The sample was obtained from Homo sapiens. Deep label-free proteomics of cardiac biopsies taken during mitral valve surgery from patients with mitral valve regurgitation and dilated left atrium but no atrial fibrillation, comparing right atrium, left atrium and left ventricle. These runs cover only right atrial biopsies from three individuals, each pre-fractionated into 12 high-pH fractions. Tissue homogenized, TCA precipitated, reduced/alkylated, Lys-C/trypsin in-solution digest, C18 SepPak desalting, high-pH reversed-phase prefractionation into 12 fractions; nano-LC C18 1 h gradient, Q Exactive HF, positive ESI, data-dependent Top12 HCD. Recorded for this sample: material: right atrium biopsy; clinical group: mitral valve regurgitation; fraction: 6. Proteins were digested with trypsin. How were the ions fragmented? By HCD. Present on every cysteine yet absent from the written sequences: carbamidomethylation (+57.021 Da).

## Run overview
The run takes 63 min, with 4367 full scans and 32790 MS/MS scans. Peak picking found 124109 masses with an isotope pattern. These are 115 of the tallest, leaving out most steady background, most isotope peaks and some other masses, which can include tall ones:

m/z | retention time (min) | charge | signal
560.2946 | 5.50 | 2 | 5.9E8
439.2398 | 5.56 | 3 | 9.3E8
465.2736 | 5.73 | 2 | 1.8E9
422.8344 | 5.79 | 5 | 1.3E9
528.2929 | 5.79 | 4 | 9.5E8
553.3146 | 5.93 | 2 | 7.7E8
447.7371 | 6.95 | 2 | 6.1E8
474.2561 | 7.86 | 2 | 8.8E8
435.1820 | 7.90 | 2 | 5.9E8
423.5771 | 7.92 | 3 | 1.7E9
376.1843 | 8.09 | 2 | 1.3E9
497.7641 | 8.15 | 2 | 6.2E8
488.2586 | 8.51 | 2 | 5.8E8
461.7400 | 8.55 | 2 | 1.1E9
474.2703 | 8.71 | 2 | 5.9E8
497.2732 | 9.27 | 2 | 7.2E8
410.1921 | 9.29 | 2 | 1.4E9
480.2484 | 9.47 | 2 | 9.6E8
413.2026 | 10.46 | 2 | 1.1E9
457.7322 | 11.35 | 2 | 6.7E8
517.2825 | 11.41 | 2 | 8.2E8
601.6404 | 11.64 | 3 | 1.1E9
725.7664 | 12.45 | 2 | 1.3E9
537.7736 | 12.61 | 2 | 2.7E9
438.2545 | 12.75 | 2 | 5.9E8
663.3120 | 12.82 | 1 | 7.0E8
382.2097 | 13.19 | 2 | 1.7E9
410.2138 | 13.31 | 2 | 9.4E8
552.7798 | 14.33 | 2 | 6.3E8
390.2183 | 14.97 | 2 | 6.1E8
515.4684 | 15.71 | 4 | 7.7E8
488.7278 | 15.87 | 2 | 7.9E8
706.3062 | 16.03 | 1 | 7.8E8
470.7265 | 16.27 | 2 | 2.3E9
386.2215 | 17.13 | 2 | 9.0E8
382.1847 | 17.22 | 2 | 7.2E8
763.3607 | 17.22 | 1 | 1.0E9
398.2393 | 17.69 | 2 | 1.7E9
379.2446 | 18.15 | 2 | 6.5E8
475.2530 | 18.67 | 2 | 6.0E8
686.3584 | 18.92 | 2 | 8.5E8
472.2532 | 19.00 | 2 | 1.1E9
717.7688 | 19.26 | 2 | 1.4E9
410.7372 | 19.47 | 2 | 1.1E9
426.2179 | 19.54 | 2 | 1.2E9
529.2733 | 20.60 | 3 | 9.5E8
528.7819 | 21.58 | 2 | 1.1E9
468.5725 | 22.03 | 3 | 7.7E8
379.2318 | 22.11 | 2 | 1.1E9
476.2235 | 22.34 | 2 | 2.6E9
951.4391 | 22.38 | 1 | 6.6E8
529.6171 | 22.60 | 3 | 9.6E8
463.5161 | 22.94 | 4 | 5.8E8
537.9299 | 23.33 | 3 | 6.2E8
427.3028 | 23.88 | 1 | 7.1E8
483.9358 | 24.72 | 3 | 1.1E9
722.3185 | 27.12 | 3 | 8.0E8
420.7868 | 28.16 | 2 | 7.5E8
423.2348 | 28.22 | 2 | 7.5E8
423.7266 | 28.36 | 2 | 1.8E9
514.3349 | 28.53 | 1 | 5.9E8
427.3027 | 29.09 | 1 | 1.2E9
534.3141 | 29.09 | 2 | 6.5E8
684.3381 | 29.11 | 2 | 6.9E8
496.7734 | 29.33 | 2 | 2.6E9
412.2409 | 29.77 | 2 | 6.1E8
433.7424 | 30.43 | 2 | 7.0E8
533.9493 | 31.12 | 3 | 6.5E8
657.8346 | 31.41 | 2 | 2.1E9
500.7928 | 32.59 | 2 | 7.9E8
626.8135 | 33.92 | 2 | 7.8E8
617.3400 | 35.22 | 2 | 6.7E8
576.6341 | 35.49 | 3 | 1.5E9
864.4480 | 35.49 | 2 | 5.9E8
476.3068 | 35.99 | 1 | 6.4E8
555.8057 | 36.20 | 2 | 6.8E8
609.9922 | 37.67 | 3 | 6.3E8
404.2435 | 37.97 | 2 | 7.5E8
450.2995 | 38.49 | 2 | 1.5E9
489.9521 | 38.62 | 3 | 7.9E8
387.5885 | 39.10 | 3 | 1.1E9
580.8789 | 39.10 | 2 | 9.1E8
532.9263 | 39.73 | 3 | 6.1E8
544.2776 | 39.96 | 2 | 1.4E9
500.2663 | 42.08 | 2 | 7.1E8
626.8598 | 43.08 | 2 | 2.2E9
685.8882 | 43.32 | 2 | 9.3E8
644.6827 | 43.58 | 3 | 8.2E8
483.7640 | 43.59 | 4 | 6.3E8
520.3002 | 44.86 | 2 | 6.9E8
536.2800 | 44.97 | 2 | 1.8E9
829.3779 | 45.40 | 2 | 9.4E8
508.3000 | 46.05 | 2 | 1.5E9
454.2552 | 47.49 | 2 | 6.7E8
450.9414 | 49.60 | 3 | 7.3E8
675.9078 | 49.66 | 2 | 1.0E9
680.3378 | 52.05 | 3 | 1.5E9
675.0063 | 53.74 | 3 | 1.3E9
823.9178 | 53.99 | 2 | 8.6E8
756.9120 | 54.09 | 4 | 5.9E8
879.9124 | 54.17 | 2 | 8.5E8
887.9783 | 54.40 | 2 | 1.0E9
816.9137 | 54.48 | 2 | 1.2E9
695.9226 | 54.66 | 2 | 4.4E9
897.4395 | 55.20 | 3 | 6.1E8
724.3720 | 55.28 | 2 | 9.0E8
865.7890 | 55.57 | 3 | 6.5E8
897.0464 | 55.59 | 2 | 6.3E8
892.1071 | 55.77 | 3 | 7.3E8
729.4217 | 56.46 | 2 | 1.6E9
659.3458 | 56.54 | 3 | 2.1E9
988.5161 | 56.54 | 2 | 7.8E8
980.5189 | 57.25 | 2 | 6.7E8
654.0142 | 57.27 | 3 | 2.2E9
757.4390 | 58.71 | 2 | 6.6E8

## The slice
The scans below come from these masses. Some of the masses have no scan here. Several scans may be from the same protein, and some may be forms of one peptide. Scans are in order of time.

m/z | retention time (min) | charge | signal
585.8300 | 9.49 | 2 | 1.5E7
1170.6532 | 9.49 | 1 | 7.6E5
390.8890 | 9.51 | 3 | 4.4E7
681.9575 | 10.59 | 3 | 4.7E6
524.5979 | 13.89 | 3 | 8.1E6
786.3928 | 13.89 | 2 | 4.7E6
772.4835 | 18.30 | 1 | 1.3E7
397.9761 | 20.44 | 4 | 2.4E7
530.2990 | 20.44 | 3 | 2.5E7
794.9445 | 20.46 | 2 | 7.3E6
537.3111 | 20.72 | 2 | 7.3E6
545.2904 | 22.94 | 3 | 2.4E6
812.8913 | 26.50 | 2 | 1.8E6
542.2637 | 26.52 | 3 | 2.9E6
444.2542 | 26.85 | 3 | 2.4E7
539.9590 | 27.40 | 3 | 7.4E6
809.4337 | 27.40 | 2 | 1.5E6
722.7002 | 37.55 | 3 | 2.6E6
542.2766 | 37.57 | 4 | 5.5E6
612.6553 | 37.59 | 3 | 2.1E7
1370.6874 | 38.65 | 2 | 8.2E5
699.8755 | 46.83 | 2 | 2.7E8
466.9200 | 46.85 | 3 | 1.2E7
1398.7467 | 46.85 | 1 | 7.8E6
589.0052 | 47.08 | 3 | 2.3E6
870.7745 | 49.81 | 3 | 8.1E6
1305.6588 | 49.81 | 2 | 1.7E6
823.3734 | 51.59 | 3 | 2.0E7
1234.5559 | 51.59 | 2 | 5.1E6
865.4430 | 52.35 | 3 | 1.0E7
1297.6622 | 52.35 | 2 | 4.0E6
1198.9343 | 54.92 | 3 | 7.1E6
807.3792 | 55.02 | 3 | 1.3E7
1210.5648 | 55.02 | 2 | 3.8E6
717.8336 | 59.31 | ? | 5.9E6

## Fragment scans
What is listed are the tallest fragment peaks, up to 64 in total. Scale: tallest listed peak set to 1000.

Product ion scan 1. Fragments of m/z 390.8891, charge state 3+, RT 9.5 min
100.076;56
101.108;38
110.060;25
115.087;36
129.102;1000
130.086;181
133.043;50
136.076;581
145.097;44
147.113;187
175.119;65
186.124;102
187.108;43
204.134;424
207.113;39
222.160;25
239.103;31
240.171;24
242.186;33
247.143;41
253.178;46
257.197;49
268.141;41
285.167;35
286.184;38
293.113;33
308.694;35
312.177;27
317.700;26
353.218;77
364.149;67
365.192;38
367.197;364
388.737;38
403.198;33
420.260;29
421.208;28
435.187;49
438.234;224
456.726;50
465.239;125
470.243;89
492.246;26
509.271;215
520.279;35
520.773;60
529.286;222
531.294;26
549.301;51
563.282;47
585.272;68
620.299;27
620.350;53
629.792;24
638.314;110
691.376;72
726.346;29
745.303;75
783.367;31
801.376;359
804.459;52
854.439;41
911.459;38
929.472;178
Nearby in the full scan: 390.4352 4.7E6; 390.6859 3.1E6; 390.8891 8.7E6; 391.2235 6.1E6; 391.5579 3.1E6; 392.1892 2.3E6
Peptide call: LKKYEAAYGK (99%)
Protein: Trifunctional enzyme subunit alpha, mitochondrial (HADHA, P40939)
Identified fragments: immonium K 101.108 | y1-H2O 129.102 | y1-NH3 130.086 | immonium Y 136.076 | y1 147.113 | y2-H2O 186.124 | y2-NH3 187.108 | y2 204.134 | b2 242.186 | internal-KK 257.197 | internal-YE 293.113 | internal-YEA 364.149 | y3 367.197 | internal-KKY 420.260 | y4-NH3 421.208 | internal-YEAA 435.187 | y4 438.234 | y8-NH3 2+ 456.726 | y8 2+ 465.239 | y5-NH3 492.246 | y5 509.271 | y9-H2O 2+ 520.279 | y9-NH3 2+ 520.773 | y9 2+ 529.286 | internal-KKYE 549.301 | y6-H2O 620.299 | y6 638.314 | y7-H2O 783.367 | y7 801.376 | b7 804.459 | y8-H2O 911.459 | y8 929.472

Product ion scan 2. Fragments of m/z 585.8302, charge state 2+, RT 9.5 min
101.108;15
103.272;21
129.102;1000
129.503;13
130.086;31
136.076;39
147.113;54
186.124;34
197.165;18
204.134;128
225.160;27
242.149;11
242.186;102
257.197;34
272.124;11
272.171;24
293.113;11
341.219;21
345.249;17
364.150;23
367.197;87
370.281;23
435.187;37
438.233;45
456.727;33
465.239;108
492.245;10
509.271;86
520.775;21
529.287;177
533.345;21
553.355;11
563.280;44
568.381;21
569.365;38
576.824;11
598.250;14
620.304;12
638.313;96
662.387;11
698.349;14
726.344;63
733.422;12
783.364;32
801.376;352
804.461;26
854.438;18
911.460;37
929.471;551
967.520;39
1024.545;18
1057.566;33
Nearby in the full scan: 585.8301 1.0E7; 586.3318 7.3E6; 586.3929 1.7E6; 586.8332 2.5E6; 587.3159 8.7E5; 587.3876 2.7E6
Same neutral mass as scan 1, at another charge and at about the same time. Shared peaks include that scan's y3, y4, y5, y6, y7, y8, y8 2+ and y9 2+.
Peptide call: LKKYEAAYGK (99%)
Protein: Trifunctional enzyme subunit alpha, mitochondrial (HADHA, P40939)
Identified fragments: immonium K 101.108 | y1-H2O 129.102 | y1-NH3 130.086 | immonium Y 136.076 | y1 147.113 | y2-H2O 186.124 | y2 204.134 | b2-NH3 225.160 | b2 242.186 | internal-KK 257.197 | internal-EAA 272.124 | internal-YE 293.113 | internal-YEA 364.150 | y3 367.197 | b3 370.281 | internal-YEAA 435.187 | y4 438.233 | y8-NH3 2+ 456.727 | y8 2+ 465.239 | y5-NH3 492.245 | y5 509.271 | y9-NH3 2+ 520.775 | y9 2+ 529.287 | b4 533.345 | precursor-H2O 2+ 576.824 | y6-H2O 620.304 | y6 638.313 | b5 662.387 | b6 733.422 | y7-H2O 783.364 | y7 801.376 | b7 804.461 | y8-H2O 911.460 | y8 929.471 | b8 967.520 | b9 1024.545 | y9 1057.566

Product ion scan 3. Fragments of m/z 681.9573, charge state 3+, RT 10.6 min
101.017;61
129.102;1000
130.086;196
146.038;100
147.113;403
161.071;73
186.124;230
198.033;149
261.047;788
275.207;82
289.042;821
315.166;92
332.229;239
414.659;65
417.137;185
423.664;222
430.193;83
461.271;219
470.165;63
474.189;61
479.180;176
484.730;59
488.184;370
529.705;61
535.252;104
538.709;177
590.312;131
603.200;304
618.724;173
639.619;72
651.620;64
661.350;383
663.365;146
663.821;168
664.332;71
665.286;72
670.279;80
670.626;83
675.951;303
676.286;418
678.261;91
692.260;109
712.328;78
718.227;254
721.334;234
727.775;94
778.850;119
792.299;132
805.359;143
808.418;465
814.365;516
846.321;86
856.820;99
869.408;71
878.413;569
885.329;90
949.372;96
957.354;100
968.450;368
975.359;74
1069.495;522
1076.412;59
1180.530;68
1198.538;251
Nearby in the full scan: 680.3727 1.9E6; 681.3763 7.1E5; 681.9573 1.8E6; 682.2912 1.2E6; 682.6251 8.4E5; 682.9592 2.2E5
Peptide call: QN[+0.9840]GSNDSDRYSDNEEGKK (30%); or something unlisted (70%)
Protein: Lamina-associated polypeptide 2, isoform alpha (TMPO, P42166), if the peptide is right
Identified fragments: y1-H2O 129.102 | y1-NH3 130.086 | y1 147.113 | y2 275.207 | internal-EGK 315.166 | y3 332.229 | y4 461.271 | b9-H2O 2+ 479.180 | b9 2+ 488.184 | y9 2+ 535.252 | y5 590.312 | precursor-H2O 3+ 675.951 | precursor-NH3 3+ 676.286 | b13 2+ 727.775 | b14 2+ 792.299 | b15 2+ 856.820 | b16 2+ 885.329 | b17 2+ 949.372 | b9-H2O 957.354 | b9 975.359 | y9 1069.495

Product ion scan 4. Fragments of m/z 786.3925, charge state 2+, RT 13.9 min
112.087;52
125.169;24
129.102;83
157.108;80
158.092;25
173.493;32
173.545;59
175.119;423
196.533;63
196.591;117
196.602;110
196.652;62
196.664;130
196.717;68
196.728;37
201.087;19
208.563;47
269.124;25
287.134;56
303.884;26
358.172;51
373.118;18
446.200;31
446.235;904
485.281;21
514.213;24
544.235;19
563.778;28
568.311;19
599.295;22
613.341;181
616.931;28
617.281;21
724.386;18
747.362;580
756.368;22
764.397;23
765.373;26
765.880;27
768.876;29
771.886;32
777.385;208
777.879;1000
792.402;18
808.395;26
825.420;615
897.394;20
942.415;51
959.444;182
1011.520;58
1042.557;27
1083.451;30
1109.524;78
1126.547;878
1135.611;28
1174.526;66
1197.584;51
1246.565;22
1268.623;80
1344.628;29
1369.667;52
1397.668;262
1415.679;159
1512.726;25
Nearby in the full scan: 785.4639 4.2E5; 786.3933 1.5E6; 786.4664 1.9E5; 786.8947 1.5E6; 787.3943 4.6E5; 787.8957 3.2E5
Peptide call: RAVASQPDSVDAAER (99%)
Protein: 4'-phosphopantetheine phosphatase (PANK4, Q9NVE7)
Identified fragments: immonium R-NH3 112.087 | y1-H2O 157.108 | y1-NH3 158.092 | y1 175.119 | internal-AE 201.087 | y2-NH3 287.134 | y3-NH3 358.172 | y4 446.235 | b5 485.281 | internal-PDSVD 514.213 | y5-NH3 544.235 | b11 2+ 563.778 | b12 2+ 599.295 | b6 613.341 | y7 747.362 | precursor-H2O 2+ 777.385 | precursor-NH3 2+ 777.879 | b8-NH3 808.395 | b8 825.420 | y9-NH3 942.415 | y9 959.444 | b10 1011.520 | b11-NH3 1109.524 | b11 1126.547 | y11 1174.526 | b12 1197.584 | b13 1268.623 | y13 1344.628 | a14 1369.667 | b14 1397.668 | y14 1415.679

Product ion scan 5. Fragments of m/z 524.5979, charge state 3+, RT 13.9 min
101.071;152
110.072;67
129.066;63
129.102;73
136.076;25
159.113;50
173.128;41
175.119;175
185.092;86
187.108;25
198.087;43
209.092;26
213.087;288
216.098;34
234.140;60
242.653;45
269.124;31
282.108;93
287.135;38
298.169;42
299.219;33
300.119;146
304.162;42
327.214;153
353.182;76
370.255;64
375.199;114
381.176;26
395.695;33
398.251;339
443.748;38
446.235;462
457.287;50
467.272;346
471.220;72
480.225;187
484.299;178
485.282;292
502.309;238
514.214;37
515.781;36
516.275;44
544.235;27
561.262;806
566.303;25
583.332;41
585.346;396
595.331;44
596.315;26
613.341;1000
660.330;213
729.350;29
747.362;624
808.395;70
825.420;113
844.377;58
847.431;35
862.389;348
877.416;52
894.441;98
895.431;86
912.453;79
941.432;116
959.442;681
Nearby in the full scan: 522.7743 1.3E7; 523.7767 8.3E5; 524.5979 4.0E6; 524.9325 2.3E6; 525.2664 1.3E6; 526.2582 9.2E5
The same neutral mass as scan 4, at another charge and at about the same time. The peaks in common include that scan's b5, b6, b8, y1, y4, y7 and y9.
Peptide call: RAVASQPDSVDAAER (99%)
Protein: 4'-phosphopantetheine phosphatase (PANK4, Q9NVE7)
Identified fragments: immonium Q 101.071 | internal-SV-CO 159.113 | y1 175.119 | internal-PD-CO 185.092 | internal-SV 187.108 | internal-SQ-H2O 198.087 | internal-PD 213.087 | internal-SQ 216.098 | b5-H2O 2+ 234.140 | internal-PDS-H2O 282.108 | y2-NH3 287.135 | b6-H2O 2+ 298.169 | a3 299.219 | internal-PDS 300.119 | y2 304.162 | b3 327.214 | a4 370.255 | y3 375.199 | b4 398.251 | y4 446.235 | a5 457.287 | b5-H2O 467.272 | y9-H2O 2+ 471.220 | y9 2+ 480.225 | b5 485.282 | internal-PDSVD 514.214 | y5-NH3 544.235 | y5 561.262 | a6 585.346 | b6-H2O 595.331 | b6-NH3 596.315 | b6 613.341 | y6 660.330 | y7-H2O 729.350 | y7 747.362 | b8-NH3 808.395 | b8 825.420 | y8-H2O 844.377 | y8 862.389 | b9-H2O 894.441 | b9-NH3 895.431 | b9 912.453 | y9-H2O 941.432 | y9 959.442

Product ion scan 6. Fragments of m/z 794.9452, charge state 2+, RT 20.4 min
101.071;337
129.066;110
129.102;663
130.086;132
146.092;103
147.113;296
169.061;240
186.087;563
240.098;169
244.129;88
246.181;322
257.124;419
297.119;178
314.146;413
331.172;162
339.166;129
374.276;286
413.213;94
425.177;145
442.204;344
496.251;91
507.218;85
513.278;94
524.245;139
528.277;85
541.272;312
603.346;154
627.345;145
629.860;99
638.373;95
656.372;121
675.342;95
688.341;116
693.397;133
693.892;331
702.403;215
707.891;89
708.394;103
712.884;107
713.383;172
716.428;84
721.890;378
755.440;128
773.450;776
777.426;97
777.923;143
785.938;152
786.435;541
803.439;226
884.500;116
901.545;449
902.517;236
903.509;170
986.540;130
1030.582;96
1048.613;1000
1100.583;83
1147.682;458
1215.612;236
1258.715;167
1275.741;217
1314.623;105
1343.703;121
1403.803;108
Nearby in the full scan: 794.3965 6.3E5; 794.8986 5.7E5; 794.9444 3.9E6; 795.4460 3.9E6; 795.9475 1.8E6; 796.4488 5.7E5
Peptide call: GQQQVFKGLNDKVK (99%)
Protein: Trifunctional enzyme subunit alpha, mitochondrial (HADHA, P40939)
Identified fragments: immonium Q 101.071 | y1-H2O 129.102 | y1-NH3 130.086 | y1 147.113 | b2-NH3 169.061 | b2 186.087 | internal-DK 244.129 | y2 246.181 | internal-QQ 257.124 | b3-NH3 297.119 | b3 314.146 | y3 374.276 | b4-NH3 425.177 | b4 442.204 | a5 513.278 | b5-NH3 524.245 | b5 541.272 | y5 603.346 | y11-NH3 2+ 629.860 | y11 2+ 638.373 | b6 688.341 | y12-H2O 2+ 693.397 | y12-NH3 2+ 693.892 | y12 2+ 702.403 | b13-H2O 2+ 712.884 | b13-NH3 2+ 713.383 | y6 716.428 | b13 2+ 721.890 | y7-H2O 755.440 | y7 773.450 | precursor-H2O 2+ 785.938 | precursor-NH3 2+ 786.435 | y8 901.545 | b9 986.540 | y9 1048.613 | b10 1100.583 | y10 1147.682 | b11 1215.612 | y11-NH3 1258.715 | y11 1275.741 | b12 1343.703 | y12 1403.803

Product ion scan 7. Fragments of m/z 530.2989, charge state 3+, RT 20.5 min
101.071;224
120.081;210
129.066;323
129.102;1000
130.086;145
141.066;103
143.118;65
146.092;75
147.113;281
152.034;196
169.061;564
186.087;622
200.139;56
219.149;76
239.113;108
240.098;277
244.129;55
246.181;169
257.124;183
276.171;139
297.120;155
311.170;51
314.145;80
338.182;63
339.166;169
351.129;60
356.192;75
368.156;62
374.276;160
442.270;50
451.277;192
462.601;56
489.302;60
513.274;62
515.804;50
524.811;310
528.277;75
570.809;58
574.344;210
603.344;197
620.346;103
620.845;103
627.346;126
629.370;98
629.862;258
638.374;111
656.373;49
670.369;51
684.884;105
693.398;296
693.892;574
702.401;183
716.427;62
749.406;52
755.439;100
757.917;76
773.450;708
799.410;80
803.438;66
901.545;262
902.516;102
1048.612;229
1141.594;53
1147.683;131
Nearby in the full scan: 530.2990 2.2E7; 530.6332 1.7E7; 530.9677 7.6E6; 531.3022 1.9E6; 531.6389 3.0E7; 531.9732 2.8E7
The same neutral mass as scan 6, at another charge and at about the same time. Recurring here: scan 6's y5, y6, y7, y8, y9, y10, y11 2+ and y12 2+.
Peptide call: GQQQVFKGLNDKVK (99%)
Protein: Trifunctional enzyme subunit alpha, mitochondrial (HADHA, P40939)
Identified fragments: immonium Q 101.071 | immonium F 120.081 | y1-H2O 129.102 | y1-NH3 130.086 | y1 147.113 | b2-NH3 169.061 | b2 186.087 | internal-DK 244.129 | y2 246.181 | internal-QQ 257.124 | internal-FK 276.171 | b3-NH3 297.120 | b3 314.145 | internal-QQV 356.192 | y3 374.276 | y8-H2O 2+ 442.270 | y8 2+ 451.277 | y4 489.302 | y9-H2O 2+ 515.804 | y9 2+ 524.811 | y10 2+ 574.344 | y5 603.344 | y11-H2O 2+ 629.370 | y11-NH3 2+ 629.862 | y11 2+ 638.374 | y12-H2O 2+ 693.398 | y12-NH3 2+ 693.892 | y12 2+ 702.401 | y6 716.427 | y7-H2O 755.439 | y13-NH3 2+ 757.917 | y7 773.450 | b7-NH3 799.410 | y8 901.545 | y9 1048.612 | y10 1147.683

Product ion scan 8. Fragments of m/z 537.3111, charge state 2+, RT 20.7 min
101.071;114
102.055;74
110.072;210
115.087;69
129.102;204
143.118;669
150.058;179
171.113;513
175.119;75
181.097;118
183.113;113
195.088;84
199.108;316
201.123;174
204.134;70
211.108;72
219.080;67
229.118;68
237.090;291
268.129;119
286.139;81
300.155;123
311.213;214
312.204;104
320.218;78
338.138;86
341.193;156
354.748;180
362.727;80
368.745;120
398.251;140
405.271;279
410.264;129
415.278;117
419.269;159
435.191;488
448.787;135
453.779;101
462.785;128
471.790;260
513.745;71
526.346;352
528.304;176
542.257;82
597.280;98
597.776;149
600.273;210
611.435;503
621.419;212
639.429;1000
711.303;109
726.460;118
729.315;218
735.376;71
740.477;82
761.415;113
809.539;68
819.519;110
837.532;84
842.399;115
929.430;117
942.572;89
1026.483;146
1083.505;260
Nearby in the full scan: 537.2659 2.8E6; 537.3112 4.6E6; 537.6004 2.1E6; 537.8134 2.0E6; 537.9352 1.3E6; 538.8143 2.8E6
Peptide call: RLQKLPTSM (99%)
Protein: COX assembly mitochondrial protein homolog (CMC1, Q7Z7K0)
Identified fragments: immonium Q 101.071 | y1 150.058 | y2-H2O 219.080 | y2 237.090 | internal-PTS-H2O 268.129 | internal-PTS 286.139 | b5-H2O 2+ 311.213 | b5 2+ 320.218 | y3 338.138 | b6 2+ 368.745 | b3 398.251 | b7-H2O 2+ 410.264 | b7 2+ 419.269 | y4 435.191 | b8-H2O 2+ 453.779 | b8 2+ 462.785 | b4 526.346 | precursor-H2O 2+ 528.304 | a5 611.435 | b5-H2O 621.419 | b5 639.429 | a7 809.539 | b7-H2O 819.519 | b7 837.532
Likely interfering peptide: AVEVQGPSLESGDHGK (3+, m/z 537.27): b2 171.113 | y2 204.134 | b3 300.155 | y3 341.193 | y6 600.273 | y7 729.315 | y8 842.399 | y9 929.430 | y10 1026.483 | y11 1083.505

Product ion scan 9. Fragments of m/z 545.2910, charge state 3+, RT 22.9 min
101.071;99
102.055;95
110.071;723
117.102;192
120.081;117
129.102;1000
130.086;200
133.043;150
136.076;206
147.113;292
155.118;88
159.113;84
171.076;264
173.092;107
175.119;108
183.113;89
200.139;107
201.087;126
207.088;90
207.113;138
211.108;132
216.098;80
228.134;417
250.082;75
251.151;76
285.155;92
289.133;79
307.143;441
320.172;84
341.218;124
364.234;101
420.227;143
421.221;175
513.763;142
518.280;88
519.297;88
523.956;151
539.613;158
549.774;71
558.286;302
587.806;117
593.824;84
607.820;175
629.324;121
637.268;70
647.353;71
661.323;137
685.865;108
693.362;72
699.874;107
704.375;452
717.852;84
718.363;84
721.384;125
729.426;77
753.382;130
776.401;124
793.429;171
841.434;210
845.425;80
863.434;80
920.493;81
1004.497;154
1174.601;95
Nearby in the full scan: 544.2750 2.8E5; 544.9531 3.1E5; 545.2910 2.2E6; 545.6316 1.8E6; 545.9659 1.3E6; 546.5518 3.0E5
Peptide call: KALM[+15.9949]GLYHGQVLCK (99%)
Protein: Trifunctional enzyme subunit alpha, mitochondrial (HADHA, P40939)
Identified fragments: immonium Q 101.071 | immonium H 110.071 | y1-H2O 129.102 | y1-NH3 130.086 | immonium C(cam) 133.043 | immonium Y 136.076 | y1 147.113 | b2-NH3 183.113 | b2 200.139 | internal-QV 228.134 | internal-GQV 285.155 | y2-H2O 289.133 | y2 307.143 | internal-QVL 341.218 | y3 420.227 | y7 2+ 421.221 | y4 519.297 | precursor-CH4SO 3+ 523.956 | precursor-NH3 3+ 539.613 | b10-NH3 2+ 549.774 | b10 2+ 558.286 | y10 2+ 587.806 | b11 2+ 607.820 | y11-CH4SO 2+ 629.324 | y5 647.353 | y11 2+ 661.323 | y6 704.375 | y13-CH4SO 2+ 721.384 | b7-CH4SO 729.426 | y13 2+ 753.382 | b7-NH3 776.401 | b7 793.429 | y7 841.434 | y8 1004.497 | y10 1174.601

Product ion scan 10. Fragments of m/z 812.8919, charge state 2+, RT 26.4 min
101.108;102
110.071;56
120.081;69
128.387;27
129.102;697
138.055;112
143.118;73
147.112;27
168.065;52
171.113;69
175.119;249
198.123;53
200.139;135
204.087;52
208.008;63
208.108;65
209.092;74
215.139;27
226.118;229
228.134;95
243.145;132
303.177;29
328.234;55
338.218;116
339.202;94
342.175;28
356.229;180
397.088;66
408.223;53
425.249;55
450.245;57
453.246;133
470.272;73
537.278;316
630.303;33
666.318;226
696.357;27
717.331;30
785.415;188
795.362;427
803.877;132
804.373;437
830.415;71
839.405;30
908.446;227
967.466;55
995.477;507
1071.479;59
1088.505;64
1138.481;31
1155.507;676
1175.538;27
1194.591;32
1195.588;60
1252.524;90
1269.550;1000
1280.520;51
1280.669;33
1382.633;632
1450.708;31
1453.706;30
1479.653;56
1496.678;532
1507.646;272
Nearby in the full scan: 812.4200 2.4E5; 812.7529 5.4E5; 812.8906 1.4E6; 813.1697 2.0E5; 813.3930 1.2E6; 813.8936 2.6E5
Peptide call: KNINCSIEESFQR (99%)
Protein: Hydroxymethylglutaryl-CoA lyase, mitochondrial (HMGCL, P35914)
Identified fragments: a1 101.108 | immonium F 120.081 | y1 175.119 | internal-NI-CO 200.139 | b2-NH3 226.118 | internal-NI 228.134 | b2 243.145 | y2 303.177 | a3 328.234 | b3-H2O 338.218 | b3-NH3 339.202 | internal-NIN 342.175 | b3 356.229 | y3 450.245 | b4-NH3 453.246 | b4 470.272 | y4 537.278 | b5 630.303 | y5 666.318 | b6 717.331 | y6 795.362 | precursor-H2O 2+ 803.877 | precursor-NH3 2+ 804.373 | b7 830.415 | y7 908.446 | y8 995.477 | b9-NH3 1071.479 | b9 1088.505 | y9-NH3 1138.481 | y9 1155.507 | b10 1175.538 | y10-NH3 1252.524 | y10 1269.550 | y11 1382.633 | y12-NH3 1479.653 | y12 1496.678

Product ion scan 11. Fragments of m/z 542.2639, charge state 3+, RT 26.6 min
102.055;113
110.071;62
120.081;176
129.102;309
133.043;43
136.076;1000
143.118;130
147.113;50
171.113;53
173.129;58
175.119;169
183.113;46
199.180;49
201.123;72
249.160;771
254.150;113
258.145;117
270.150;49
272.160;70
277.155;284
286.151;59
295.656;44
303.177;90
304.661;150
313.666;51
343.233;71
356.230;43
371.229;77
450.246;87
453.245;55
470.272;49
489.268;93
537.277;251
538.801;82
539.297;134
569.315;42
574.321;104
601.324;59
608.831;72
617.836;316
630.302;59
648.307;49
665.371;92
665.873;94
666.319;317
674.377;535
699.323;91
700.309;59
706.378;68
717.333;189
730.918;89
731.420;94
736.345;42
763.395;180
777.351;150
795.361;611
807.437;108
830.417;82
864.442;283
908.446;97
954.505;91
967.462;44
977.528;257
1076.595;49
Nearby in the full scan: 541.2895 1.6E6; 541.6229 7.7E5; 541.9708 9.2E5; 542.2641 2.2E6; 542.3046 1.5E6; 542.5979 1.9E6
The same neutral mass as scan 10, at another charge and at about the same time. Recurring here: that scan's b7, y1, y2, y3, y4, y5, y6 and y7.
Peptide call: KNINCSIEESFQR (99%)
Protein: Hydroxymethylglutaryl-CoA lyase, mitochondrial (HMGCL, P35914)
Identified fragments: immonium E 102.055 | immonium F 120.081 | immonium C(cam) 133.043 | y1 175.119 | y2-NH3 286.151 | y2 303.177 | b3 356.230 | y3 450.246 | b4-NH3 453.245 | b4 470.272 | y4 537.277 | b5 630.302 | y5-H2O 648.307 | y5 666.319 | b6-H2O 699.323 | b6-NH3 700.309 | b6 717.333 | y6-H2O 777.351 | y6 795.361 | b7 830.417 | y7 908.446
Likely interfering peptide: YLLSAVLTGHRHEK (3+, m/z 541.97): y1 147.113 | b2 277.155 | y4 569.315 | y5 706.378 | y6 763.395 | y7 864.442 | y8 977.528 | y9 1076.595

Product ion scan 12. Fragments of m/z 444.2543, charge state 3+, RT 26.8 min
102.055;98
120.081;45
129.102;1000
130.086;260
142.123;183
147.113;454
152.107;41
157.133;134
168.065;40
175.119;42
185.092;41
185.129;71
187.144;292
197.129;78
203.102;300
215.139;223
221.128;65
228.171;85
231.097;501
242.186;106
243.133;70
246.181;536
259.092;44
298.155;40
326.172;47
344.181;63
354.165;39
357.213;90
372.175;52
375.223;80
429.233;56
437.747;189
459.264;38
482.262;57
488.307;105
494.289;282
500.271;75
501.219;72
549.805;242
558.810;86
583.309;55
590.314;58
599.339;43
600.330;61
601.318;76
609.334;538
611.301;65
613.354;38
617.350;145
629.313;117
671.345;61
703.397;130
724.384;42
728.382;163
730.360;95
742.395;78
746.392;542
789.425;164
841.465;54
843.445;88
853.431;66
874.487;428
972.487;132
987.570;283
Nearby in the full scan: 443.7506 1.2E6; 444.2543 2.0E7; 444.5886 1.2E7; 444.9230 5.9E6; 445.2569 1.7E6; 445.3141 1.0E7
Peptide call: ITELKEEIEVK (99%)
Protein: Prefoldin subunit 4 (PFDN4, Q9NQP4)
Identified fragments: immonium E 102.055 | y1-H2O 129.102 | y1-NH3 130.086 | y1 147.113 | a2 187.144 | b2-H2O 197.129 | internal-TE-CO 203.102 | b2 215.139 | y2-H2O 228.171 | internal-TE 231.097 | internal-LK 242.186 | internal-EL 243.133 | y2 246.181 | internal-EE 259.092 | b3-H2O 326.172 | b3 344.181 | internal-EEI-H2O 354.165 | y3-H2O 357.213 | internal-EEI 372.175 | y3 375.223 | y7-NH3 2+ 429.233 | y7 2+ 437.747 | y4 488.307 | y8 2+ 494.289 | internal-ELKE 500.271 | internal-EEIE 501.219 | y9-H2O 2+ 549.805 | y9 2+ 558.810 | y5-H2O 599.339 | y10 2+ 609.334 | y5 617.350 | y6-H2O 728.382 | y6 746.392 | b7 843.445 | y7 874.487 | y8 987.570

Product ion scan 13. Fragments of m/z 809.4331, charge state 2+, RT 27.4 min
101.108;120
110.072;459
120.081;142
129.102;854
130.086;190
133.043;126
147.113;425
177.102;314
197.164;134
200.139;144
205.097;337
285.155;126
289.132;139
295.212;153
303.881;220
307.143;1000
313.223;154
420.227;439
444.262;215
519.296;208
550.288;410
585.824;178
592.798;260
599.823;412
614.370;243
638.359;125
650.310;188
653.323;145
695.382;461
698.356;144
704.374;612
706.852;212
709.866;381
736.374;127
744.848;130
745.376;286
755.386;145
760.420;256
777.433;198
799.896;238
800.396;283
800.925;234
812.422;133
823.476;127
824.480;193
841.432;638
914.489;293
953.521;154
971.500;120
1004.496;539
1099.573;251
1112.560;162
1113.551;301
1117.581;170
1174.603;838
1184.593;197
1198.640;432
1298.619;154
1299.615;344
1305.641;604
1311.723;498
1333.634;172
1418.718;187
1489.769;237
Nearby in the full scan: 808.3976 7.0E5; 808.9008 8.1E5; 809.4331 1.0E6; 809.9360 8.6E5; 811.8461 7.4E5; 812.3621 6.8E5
Compared with scan 9, this peptide measures about 16.00 Da lighter. The peaks in common include that scan's y1, y2, y3, y4, y6, y7, y8 and y10. Moved by the same mass, divided by the ion's charge: that scan's b7 to 777.433, b10 2+ to 550.288, b11 2+ to 599.823, y11 2+ to 653.323.
Peptide call: KALMGLYHGQVLCK (99%)
Protein: Trifunctional enzyme subunit alpha, mitochondrial (HADHA, P40939)
Identified fragments: a1 101.108 | immonium H 110.072 | y1-H2O 129.102 | y1-NH3 130.086 | immonium C(cam) 133.043 | y1 147.113 | b2 200.139 | internal-GQV 285.155 | y2-H2O 289.132 | b3-H2O 295.212 | y2 307.143 | b3 313.223 | y3 420.227 | b4 444.262 | y4 519.296 | b10 2+ 550.288 | b11 2+ 599.823 | b6 614.370 | y11 2+ 653.323 | y6 704.374 | y12 2+ 709.866 | b13 2+ 736.374 | b7 777.433 | precursor-NH3 2+ 800.925 | y7 841.432 | b8 914.489 | y8 1004.496 | b10 1099.573 | y9 1117.581 | y10 1174.603 | b11 1198.640 | y11 1305.641 | b12 1311.723 | y12 1418.718 | y13 1489.769

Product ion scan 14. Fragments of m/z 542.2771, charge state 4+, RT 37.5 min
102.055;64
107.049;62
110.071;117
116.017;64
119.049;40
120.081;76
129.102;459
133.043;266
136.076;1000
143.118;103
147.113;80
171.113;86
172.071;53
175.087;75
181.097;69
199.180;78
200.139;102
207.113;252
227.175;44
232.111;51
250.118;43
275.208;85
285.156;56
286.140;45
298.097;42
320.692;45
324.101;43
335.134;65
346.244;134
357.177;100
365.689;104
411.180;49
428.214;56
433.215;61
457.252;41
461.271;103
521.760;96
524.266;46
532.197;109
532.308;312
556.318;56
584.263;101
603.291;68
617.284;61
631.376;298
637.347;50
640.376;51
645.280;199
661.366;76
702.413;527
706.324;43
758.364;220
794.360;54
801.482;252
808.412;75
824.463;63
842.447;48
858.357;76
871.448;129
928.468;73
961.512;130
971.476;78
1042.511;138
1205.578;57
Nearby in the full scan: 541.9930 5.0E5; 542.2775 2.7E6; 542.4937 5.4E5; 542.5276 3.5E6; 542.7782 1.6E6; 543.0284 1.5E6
Peptide call: AYCHILLGNYCVAVADAKK (99%)
Protein: Protein SGT1 homolog (SUGT1, Q9Y2Z0)
Identified fragments: immonium H 110.071 | y1-H2O 129.102 | immonium C(cam) 133.043 | immonium Y 136.076 | internal-LG-CO 143.118 | y1 147.113 | internal-LG 171.113 | internal-GN 172.071 | internal-IL-CO 199.180 | internal-AK 200.139 | a2 207.113 | internal-IL 227.175 | y2 275.208 | internal-LGN 285.156 | internal-VAD 286.140 | internal-CH 298.097 | internal-YC 324.101 | internal-GNY 335.134 | y3 346.244 | internal-AVAD 357.177 | internal-CHI 411.180 | y4 461.271 | b9 2+ 521.760 | internal-CHIL 524.266 | b4 532.197 | y5 532.308 | b10 2+ 603.291 | a5 617.284 | y6 631.376 | b5 645.280 | y7 702.413 | b6 758.364 | y8 801.482 | b7 871.448 | b8 928.468 | y9 961.512 | b9 1042.511 | b10 1205.578

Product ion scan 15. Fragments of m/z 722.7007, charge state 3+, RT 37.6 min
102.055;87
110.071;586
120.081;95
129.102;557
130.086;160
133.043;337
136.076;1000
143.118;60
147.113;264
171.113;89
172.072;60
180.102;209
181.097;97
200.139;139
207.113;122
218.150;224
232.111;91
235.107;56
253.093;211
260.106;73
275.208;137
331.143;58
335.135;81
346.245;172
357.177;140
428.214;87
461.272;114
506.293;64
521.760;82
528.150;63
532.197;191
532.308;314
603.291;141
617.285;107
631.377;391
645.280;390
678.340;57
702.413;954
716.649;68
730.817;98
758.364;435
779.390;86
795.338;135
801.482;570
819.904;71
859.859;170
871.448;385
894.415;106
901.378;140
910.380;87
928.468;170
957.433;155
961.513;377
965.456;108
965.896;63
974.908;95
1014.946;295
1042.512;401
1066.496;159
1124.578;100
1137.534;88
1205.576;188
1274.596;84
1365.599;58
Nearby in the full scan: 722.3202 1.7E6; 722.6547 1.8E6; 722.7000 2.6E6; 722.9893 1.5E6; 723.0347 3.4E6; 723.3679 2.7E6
The same neutral mass as scan 14, in a different charge state and at about the same time. The peaks in common include scan 14's y2, y3, y4, y5, y6, y7, y8 and y9.
Peptide call: AYCHILLGNYCVAVADAKK (99%)
Protein: Protein SGT1 homolog (SUGT1, Q9Y2Z0)
Identified fragments: immonium H 110.071 | y1-H2O 129.102 | y1-NH3 130.086 | immonium C(cam) 133.043 | immonium Y 136.076 | internal-LG-CO 143.118 | y1 147.113 | internal-LG 171.113 | internal-GN 172.072 | internal-AK 200.139 | a2 207.113 | internal-CV-CO 232.111 | b2 235.107 | internal-CV 260.106 | y2 275.208 | internal-CVA 331.143 | internal-GNY 335.135 | y3 346.245 | internal-AVAD 357.177 | y4 461.272 | b9 2+ 521.760 | b4 532.197 | y5 532.308 | b10 2+ 603.291 | a5 617.285 | y6 631.377 | b5 645.280 | y7 702.413 | b6 758.364 | y8 801.482 | b7 871.448 | b8 928.468 | y9 961.513 | b9 1042.512 | y10 1124.578 | b10 1205.576 | b11 1365.599

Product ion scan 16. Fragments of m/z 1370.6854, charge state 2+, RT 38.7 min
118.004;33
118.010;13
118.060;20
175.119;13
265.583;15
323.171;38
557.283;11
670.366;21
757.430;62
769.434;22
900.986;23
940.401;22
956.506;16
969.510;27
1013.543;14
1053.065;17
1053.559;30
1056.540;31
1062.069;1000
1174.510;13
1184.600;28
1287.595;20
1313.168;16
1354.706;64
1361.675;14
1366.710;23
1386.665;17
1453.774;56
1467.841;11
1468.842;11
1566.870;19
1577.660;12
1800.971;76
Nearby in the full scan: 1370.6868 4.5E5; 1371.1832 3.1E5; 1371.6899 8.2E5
Peptide call: DSTGAADPPQPHIVGIQSPDQQAALAR (90%)
Protein: Evolutionarily conserved signaling intermediate in Toll pathway, mitochondrial (ECSIT, Q9BQ95)
Identified fragments: y1 175.119 | internal-PPQ 323.171 | internal-PPQPH 557.283 | internal-PPQPHI 670.366 | y7 757.430 | y17 2+ 900.986 | b10 940.401 | y18-NH3 2+ 956.506 | y9 969.510 | y19 2+ 1013.543 | y20-H2O 2+ 1053.065 | y20-NH3 2+ 1053.559 | y10 1056.540 | y20 2+ 1062.069 | b12 1174.510 | y11 1184.600 | b13 1287.595 | y26 2+ 1313.168 | y13 1354.706 | precursor-H2O 2+ 1361.675 | b14 1386.665 | y14 1453.774 | y15 1566.870 | y17 1800.971

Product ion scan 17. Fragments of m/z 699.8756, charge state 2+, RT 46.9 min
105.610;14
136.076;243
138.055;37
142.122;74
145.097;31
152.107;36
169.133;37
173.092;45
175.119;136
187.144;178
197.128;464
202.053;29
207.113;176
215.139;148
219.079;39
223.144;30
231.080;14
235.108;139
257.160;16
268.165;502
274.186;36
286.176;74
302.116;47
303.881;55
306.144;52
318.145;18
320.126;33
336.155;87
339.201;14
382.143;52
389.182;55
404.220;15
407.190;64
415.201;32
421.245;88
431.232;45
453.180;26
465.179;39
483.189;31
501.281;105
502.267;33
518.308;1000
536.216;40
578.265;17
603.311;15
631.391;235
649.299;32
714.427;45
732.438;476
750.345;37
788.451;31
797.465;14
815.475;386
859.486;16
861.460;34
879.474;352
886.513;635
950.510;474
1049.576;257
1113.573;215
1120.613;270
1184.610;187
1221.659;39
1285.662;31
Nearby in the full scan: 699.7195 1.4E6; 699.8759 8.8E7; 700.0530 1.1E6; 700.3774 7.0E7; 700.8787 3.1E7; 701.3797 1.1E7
Peptide call: LTAYAM[+15.9949]TIPFVR (99%)
Protein: Trifunctional enzyme subunit alpha, mitochondrial (HADHA, P40939)
Identified fragments: immonium Y 136.076 | internal-TA-CO 145.097 | internal-TA 173.092 | y1 175.119 | a2 187.144 | b2-H2O 197.128 | internal-AY-CO 207.113 | b2 215.139 | internal-AM[+15.9949] 219.079 | internal-AY 235.108 | y2-NH3 257.160 | b3-H2O 268.165 | y2 274.186 | b3 286.176 | internal-AM[+15.9949]T-H2O 302.116 | internal-AYA 306.144 | internal-TAY-H2O 318.145 | internal-AM[+15.9949]T 320.126 | internal-TAY 336.155 | internal-YAM[+15.9949] 382.143 | internal-TAYA 407.190 | b4-H2O 431.232 | internal-AYAM[+15.9949] 453.180 | internal-YAM[+15.9949]T 483.189 | y4-NH3 501.281 | b5-H2O 502.267 | y4 518.308 | b6-CH4SO 603.311 | y5 631.391 | b6-H2O 649.299 | y6-H2O 714.427 | y6 732.438 | b7-H2O 750.345 | y7-CH4SO 815.475 | y7-H2O 861.460 | y7 879.474 | y8-CH4SO 886.513 | y8 950.510 | y9-CH4SO 1049.576 | y9 1113.573 | y10-CH4SO 1120.613 | y10 1184.610 | y11-CH4SO 1221.659 | y11 1285.662

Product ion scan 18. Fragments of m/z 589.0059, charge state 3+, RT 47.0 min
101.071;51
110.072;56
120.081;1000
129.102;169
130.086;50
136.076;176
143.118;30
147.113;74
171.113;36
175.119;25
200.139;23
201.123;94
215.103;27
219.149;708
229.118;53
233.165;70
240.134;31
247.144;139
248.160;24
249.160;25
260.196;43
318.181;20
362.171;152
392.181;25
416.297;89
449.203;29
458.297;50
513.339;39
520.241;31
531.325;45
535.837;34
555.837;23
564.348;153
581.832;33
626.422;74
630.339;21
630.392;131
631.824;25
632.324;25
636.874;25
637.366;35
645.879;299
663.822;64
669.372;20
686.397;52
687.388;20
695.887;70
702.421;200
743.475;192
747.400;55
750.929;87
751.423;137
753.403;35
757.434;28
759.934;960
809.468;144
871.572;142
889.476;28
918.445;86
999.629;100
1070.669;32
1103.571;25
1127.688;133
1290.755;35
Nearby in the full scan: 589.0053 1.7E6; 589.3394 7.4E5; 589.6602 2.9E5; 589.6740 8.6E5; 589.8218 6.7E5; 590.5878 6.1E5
Peptide call: FVDLYGAQKIVDRLK (99%)
Protein: Trifunctional enzyme subunit alpha, mitochondrial (HADHA, P40939)
Identified fragments: immonium Q 101.071 | immonium F 120.081 | y1-H2O 129.102 | y1-NH3 130.086 | immonium Y 136.076 | y1 147.113 | y3-NH3 2+ 200.139 | internal-DL-CO 201.123 | internal-VD 215.103 | a2 219.149 | internal-DL 229.118 | b2 247.144 | y2 260.196 | b3 362.171 | internal-DLY 392.181 | y3 416.297 | internal-DLYG 449.203 | y4 531.325 | y9 2+ 535.837 | y10-NH3 2+ 555.837 | y10 2+ 564.348 | y5 630.392 | y11-H2O 2+ 636.874 | y11-NH3 2+ 637.366 | y11 2+ 645.879 | y12 2+ 702.421 | y6 743.475 | y13-H2O 2+ 750.929 | y13-NH3 2+ 751.423 | b13 2+ 753.403 | y13 2+ 759.934 | y14 2+ 809.468 | y7 871.572 | y8 999.629 | y9 1070.669 | y10 1127.688 | y11 1290.755

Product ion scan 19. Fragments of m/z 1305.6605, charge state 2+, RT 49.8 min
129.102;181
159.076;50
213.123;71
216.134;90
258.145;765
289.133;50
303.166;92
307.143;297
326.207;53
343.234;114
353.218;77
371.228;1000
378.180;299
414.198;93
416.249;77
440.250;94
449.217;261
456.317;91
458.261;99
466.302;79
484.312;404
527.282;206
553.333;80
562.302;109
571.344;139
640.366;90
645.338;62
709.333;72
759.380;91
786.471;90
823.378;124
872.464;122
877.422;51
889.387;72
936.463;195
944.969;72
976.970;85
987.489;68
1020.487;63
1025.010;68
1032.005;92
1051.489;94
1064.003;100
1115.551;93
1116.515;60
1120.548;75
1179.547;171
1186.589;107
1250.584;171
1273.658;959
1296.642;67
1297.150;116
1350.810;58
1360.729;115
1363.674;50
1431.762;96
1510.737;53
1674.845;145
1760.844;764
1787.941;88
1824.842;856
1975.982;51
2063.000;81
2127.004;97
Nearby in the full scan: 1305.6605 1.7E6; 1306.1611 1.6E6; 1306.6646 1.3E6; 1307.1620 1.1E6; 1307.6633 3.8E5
Peptide call: SAVLISSKPGCFIAGADINM[+15.9949]LAACK (99%)
Protein: Trifunctional enzyme subunit alpha, mitochondrial (HADHA, P40939)
Identified fragments: y1-H2O 129.102 | b2 159.076 | internal-SK 216.134 | b3 258.145 | y2-H2O 289.133 | internal-SSK 303.166 | y2 307.143 | a4 343.234 | b4-H2O 353.218 | b4 371.228 | y3 378.180 | internal-ADIN 414.198 | internal-ISSK 416.249 | y4 449.217 | a5 456.317 | b5-H2O 466.302 | b5 484.312 | b6-H2O 553.333 | y5 562.302 | b6 571.344 | b7-H2O 640.366 | y6-CH4SO 645.338 | y6 709.333 | y7-CH4SO 759.380 | b8 786.471 | y7 823.378 | y8-CH4SO 872.464 | y8 936.463 | y18-CH4SO 2+ 944.969 | y18 2+ 976.970 | y9-CH4SO 987.489 | y19 2+ 1020.487 | b20 2+ 1025.010 | y20-CH4SO 2+ 1032.005 | y9 1051.489 | y20 2+ 1064.003 | y11-CH4SO 1115.551 | y21 2+ 1120.548 | y11 1179.547 | y12-CH4SO 1186.589 | y12 1250.584 | precursor-CH4SO 2+ 1273.658 | precursor-H2O 2+ 1296.642 | precursor-NH3 2+ 1297.150 | b13 1360.729 | y13 1363.674 | b14 1431.762 | y14 1510.737 | b17 1674.845 | y17-CH4SO 1760.844 | b18 1787.941 | y17 1824.842 | y19-CH4SO 1975.982 | y20-CH4SO 2063.000 | y20 2127.004

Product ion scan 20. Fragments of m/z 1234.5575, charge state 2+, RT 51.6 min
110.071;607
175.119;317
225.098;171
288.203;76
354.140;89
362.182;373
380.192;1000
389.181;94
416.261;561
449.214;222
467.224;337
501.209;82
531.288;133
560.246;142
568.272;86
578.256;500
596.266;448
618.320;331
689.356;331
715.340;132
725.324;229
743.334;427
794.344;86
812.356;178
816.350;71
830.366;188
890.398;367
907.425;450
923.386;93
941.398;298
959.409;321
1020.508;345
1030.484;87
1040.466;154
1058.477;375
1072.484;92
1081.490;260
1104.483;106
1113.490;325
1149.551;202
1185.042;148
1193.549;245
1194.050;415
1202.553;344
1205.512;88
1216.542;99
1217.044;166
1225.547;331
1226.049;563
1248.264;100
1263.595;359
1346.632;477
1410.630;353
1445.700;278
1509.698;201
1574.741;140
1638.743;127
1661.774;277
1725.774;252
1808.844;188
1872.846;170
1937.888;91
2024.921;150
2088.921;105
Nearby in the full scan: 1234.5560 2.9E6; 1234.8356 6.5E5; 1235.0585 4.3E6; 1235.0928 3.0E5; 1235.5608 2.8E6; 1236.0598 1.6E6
Peptide call: ELHSEFSEVM[+15.9949]NEIW[+31.9898]ASDQIR (90%)
Protein: Trifunctional enzyme subunit alpha, mitochondrial (HADHA, P40939)
Identified fragments: immonium H 110.071 | y1 175.119 | internal-HS 225.098 | y2 288.203 | internal-HSE 354.140 | b3-H2O 362.182 | b3 380.192 | y3 416.261 | b4-H2O 449.214 | b4 467.224 | internal-HSEF 501.209 | y4 531.288 | a5 568.272 | b5-H2O 578.256 | b5 596.266 | y5 618.320 | y6 689.356 | a6 715.340 | b6-H2O 725.324 | b6 743.334 | b7-H2O 812.356 | b7 830.366 | y7-NH3 890.398 | y7 907.425 | b8-H2O 941.398 | b8 959.409 | y8 1020.508 | a9 1030.484 | b9-H2O 1040.466 | b9 1058.477 | y18-CH4SO 2+ 1081.490 | y18-H2O 2+ 1104.483 | y18 2+ 1113.490 | y9 1149.551 | precursor-CH4SO 2+ 1202.553 | b10 1205.512 | precursor-H2O 2+ 1225.547 | precursor-NH3 2+ 1226.049 | y10 1263.595 | y11-CH4SO 1346.632 | y11 1410.630 | y12-CH4SO 1445.700 | y12 1509.698 | y13-CH4SO 1574.741 | y13 1638.743 | y14-CH4SO 1661.774 | y14 1725.774 | y15-CH4SO 1808.844 | y15 1872.846 | y16-CH4SO 1937.888 | y17-CH4SO 2024.921 | y17 2088.921

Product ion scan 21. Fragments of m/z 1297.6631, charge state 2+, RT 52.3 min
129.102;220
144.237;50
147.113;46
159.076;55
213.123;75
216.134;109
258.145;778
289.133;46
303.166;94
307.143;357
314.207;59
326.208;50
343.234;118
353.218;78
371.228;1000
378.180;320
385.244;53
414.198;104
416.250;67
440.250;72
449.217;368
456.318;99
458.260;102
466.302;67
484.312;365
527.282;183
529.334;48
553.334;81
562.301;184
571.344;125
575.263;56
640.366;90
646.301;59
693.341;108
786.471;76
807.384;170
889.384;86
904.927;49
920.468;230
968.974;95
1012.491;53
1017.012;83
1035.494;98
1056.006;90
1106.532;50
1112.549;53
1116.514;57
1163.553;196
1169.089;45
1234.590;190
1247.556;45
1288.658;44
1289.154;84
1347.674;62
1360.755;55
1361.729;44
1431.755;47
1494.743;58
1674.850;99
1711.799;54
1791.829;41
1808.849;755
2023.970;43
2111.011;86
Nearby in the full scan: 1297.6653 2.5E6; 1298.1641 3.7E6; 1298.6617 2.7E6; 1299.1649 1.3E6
Against scan 19, the neutral mass is about 15.99 Da lighter. Recurring here: scan 19's b6, b8, b14, b17, y2, y3, y4 and y5. Moved by the same mass, divided by the ion's charge: that scan's b20 2+ to 1017.012, y6 to 693.341, y7 to 807.384, y8 to 920.468, y9 to 1035.494.
Peptide call: SAVLISSKPGCFIAGADINMLAACK (99%)
Protein: Trifunctional enzyme subunit alpha, mitochondrial (HADHA, P40939)
Identified fragments: y1-H2O 129.102 | y1 147.113 | b2 159.076 | internal-SK 216.134 | b3 258.145 | y2-H2O 289.133 | internal-SSK 303.166 | y2 307.143 | internal-LIS 314.207 | a4 343.234 | b4-H2O 353.218 | b4 371.228 | y3 378.180 | internal-ADIN 414.198 | internal-ISSK 416.250 | y4 449.217 | a5 456.318 | b5-H2O 466.302 | b5 484.312 | b6-H2O 553.334 | y5 562.301 | b6 571.344 | internal-PGCFI 575.263 | b7-H2O 640.366 | internal-PGCFIA 646.301 | y6 693.341 | b8 786.471 | y7 807.384 | y17 2+ 904.927 | y8 920.468 | y18 2+ 968.974 | y19 2+ 1012.491 | b20 2+ 1017.012 | y9 1035.494 | y20 2+ 1056.006 | y10 1106.532 | y21 2+ 1112.549 | y11 1163.553 | y22 2+ 1169.089 | y12 1234.590 | precursor-H2O 2+ 1288.658 | precursor-NH3 2+ 1289.154 | y13 1347.674 | b14 1431.755 | y14 1494.743 | b17 1674.850 | y16 1711.799 | y17-NH3 1791.829 | y17 1808.849 | y19 2023.970 | y20 2111.011

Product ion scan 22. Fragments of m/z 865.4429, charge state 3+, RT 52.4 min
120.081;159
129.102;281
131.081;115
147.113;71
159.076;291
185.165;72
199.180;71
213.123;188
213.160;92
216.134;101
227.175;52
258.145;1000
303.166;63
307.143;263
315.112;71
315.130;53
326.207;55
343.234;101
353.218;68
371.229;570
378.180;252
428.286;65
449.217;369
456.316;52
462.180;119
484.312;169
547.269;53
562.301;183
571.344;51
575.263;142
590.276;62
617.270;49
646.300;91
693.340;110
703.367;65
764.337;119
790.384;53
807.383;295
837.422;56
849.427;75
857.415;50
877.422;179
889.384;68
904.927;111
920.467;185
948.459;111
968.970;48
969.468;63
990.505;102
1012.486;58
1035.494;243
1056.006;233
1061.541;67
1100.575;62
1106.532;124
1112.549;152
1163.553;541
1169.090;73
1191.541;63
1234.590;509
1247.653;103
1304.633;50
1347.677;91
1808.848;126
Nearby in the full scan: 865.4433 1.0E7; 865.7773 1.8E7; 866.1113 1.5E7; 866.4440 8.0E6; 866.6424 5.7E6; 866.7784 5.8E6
The same neutral mass as scan 21, at another charge and at about the same time. The peaks in common include scan 21's y13, y17, y17 2+, y18 2+, y19 2+, y20 2+, y21 2+ and y22 2+.
Peptide call: SAVLISSKPGCFIAGADINMLAACK (99%)
Protein: Trifunctional enzyme subunit alpha, mitochondrial (HADHA, P40939)
Identified fragments: immonium F 120.081 | y1-H2O 129.102 | a2 131.081 | y1 147.113 | b2 159.076 | internal-VL-CO 185.165 | internal-LI-CO 199.180 | internal-VL 213.160 | internal-SK 216.134 | internal-LI 227.175 | b3 258.145 | internal-SSK 303.166 | y2 307.143 | internal-PGC 315.112 | internal-AGAD 315.130 | a4 343.234 | b4-H2O 353.218 | b4 371.229 | y3 378.180 | y4 449.217 | a5 456.316 | internal-PGCF 462.180 | b5 484.312 | y5 562.301 | b6 571.344 | internal-PGCFI 575.263 | internal-PGCFIA 646.300 | y6 693.340 | y7 807.383 | y17 2+ 904.927 | y8 920.467 | y18 2+ 968.970 | y18 2+ 13C 969.468 | y19 2+ 1012.486 | y9 1035.494 | y20 2+ 1056.006 | b11 1100.575 | y10 1106.532 | y21 2+ 1112.549 | y11 1163.553 | y22 2+ 1169.090 | y12 1234.590 | b12 1247.653 | y13 1347.677 | y17 1808.848

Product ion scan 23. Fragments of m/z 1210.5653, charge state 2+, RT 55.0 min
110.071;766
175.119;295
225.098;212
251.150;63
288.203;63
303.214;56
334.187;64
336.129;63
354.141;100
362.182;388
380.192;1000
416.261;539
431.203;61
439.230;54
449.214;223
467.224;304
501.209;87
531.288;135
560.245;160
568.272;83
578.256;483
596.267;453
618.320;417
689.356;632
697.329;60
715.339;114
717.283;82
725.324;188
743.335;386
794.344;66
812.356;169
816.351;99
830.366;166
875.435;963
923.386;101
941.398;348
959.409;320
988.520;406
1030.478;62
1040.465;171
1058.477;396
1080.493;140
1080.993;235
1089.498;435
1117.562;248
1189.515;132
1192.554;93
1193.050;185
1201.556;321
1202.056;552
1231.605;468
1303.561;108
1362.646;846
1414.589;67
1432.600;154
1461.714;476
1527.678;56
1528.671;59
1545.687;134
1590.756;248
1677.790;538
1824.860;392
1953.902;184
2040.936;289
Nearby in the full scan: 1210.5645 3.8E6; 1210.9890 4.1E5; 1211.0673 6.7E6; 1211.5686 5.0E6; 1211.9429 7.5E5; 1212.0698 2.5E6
Relative to scan 20, this peptide measures about 47.98 Da lighter. The peaks in common include that scan's b8, b9, y1, y2, y3, y4, y5 and y6. Shifted by that mass: that scan's y11 to 1362.646, y12 to 1461.714, y13 to 1590.756, y14 to 1677.790, y15 to 1824.860.
Peptide call: ELHSEFSEVMNEIWASDQIR (99%)
Protein: Trifunctional enzyme subunit alpha, mitochondrial (HADHA, P40939)
Identified fragments: immonium H 110.071 | y1 175.119 | internal-HS 225.098 | internal-LH 251.150 | y2 288.203 | internal-HSE-H2O 336.129 | internal-HSE 354.141 | b3-H2O 362.182 | b3 380.192 | y3 416.261 | a4 439.230 | b4-H2O 449.214 | b4 467.224 | internal-HSEF 501.209 | y4 531.288 | a5 568.272 | b5-H2O 578.256 | b5 596.267 | y5 618.320 | y6 689.356 | a6 715.339 | b6-H2O 725.324 | b6 743.335 | b7-H2O 812.356 | b7 830.366 | y7 875.435 | b8-H2O 941.398 | b8 959.409 | y8 988.520 | a9 1030.478 | b9-H2O 1040.465 | b9 1058.477 | y18-H2O 2+ 1080.493 | y18-NH3 2+ 1080.993 | y18 2+ 1089.498 | y9 1117.562 | b10 1189.515 | precursor-H2O 2+ 1201.556 | precursor-NH3 2+ 1202.056 | y10 1231.605 | b11 1303.561 | y11 1362.646 | b12-H2O 1414.589 | b12 1432.600 | y12 1461.714 | b13-H2O 1527.678 | b13-NH3 1528.671 | b13 1545.687 | y13 1590.756 | y14 1677.790 | y15 1824.860 | y16 1953.902 | y17 2040.936

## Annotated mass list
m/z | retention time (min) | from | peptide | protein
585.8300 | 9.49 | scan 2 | LKKYEAAYGK | HADHA
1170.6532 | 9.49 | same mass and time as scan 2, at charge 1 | LKKYEAAYGK | HADHA
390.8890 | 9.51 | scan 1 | LKKYEAAYGK | HADHA
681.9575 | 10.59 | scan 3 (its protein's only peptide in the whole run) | QN[+0.9840]GSNDSDRYSDNEEGKK (only a guess) | TMPO, if the peptide is right (rests on one peptide)
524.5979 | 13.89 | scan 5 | RAVASQPDSVDAAER | PANK4
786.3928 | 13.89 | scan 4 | RAVASQPDSVDAAER | PANK4
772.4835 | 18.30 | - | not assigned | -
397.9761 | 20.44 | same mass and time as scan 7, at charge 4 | GQQQVFKGLNDKVK | HADHA
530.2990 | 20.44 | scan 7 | GQQQVFKGLNDKVK | HADHA
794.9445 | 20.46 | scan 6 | GQQQVFKGLNDKVK | HADHA
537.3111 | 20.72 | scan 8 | RLQKLPTSM | CMC1
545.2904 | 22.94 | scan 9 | KALM[+15.9949]GLYHGQVLCK | HADHA
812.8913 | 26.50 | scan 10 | KNINCSIEESFQR | HMGCL
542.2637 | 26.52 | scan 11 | KNINCSIEESFQR | HMGCL
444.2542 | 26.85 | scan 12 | ITELKEEIEVK | PFDN4
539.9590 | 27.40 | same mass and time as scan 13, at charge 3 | KALMGLYHGQVLCK | HADHA
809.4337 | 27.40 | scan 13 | KALMGLYHGQVLCK | HADHA
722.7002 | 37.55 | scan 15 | AYCHILLGNYCVAVADAKK | SUGT1
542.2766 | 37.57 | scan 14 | AYCHILLGNYCVAVADAKK | SUGT1
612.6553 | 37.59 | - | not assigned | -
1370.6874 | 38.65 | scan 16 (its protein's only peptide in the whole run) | DSTGAADPPQPHIVGIQSPDQQAALAR | ECSIT (rests on one peptide)
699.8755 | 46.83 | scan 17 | LTAYAM[+15.9949]TIPFVR | HADHA
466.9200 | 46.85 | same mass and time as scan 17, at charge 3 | LTAYAM[+15.9949]TIPFVR | HADHA
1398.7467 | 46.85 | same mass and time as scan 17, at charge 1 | LTAYAM[+15.9949]TIPFVR | HADHA
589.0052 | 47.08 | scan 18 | FVDLYGAQKIVDRLK | HADHA
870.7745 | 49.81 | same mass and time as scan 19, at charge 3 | SAVLISSKPGCFIAGADINM[+15.9949]LAACK | HADHA
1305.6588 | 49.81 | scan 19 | SAVLISSKPGCFIAGADINM[+15.9949]LAACK | HADHA
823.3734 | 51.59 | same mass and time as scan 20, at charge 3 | ELHSEFSEVM[+15.9949]NEIW[+31.9898]ASDQIR | HADHA
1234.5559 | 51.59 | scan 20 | ELHSEFSEVM[+15.9949]NEIW[+31.9898]ASDQIR | HADHA
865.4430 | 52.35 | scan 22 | SAVLISSKPGCFIAGADINMLAACK | HADHA
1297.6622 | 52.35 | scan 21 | SAVLISSKPGCFIAGADINMLAACK | HADHA
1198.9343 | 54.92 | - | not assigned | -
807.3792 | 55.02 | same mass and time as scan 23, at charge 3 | ELHSEFSEVMNEIWASDQIR | HADHA
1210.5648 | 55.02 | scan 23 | ELHSEFSEVMNEIWASDQIR | HADHA
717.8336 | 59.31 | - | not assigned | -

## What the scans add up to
- Scans 1, 2, 6, 7, 9, 13, 17, 18, 19, 20, 21, 22 and 23: 7 peptides of Trifunctional enzyme subunit alpha, mitochondrial (HADHA, P40939). These scans cover residues 67-111, 268-279, 337-350, 400-413 and 720-742 of its 763 residues.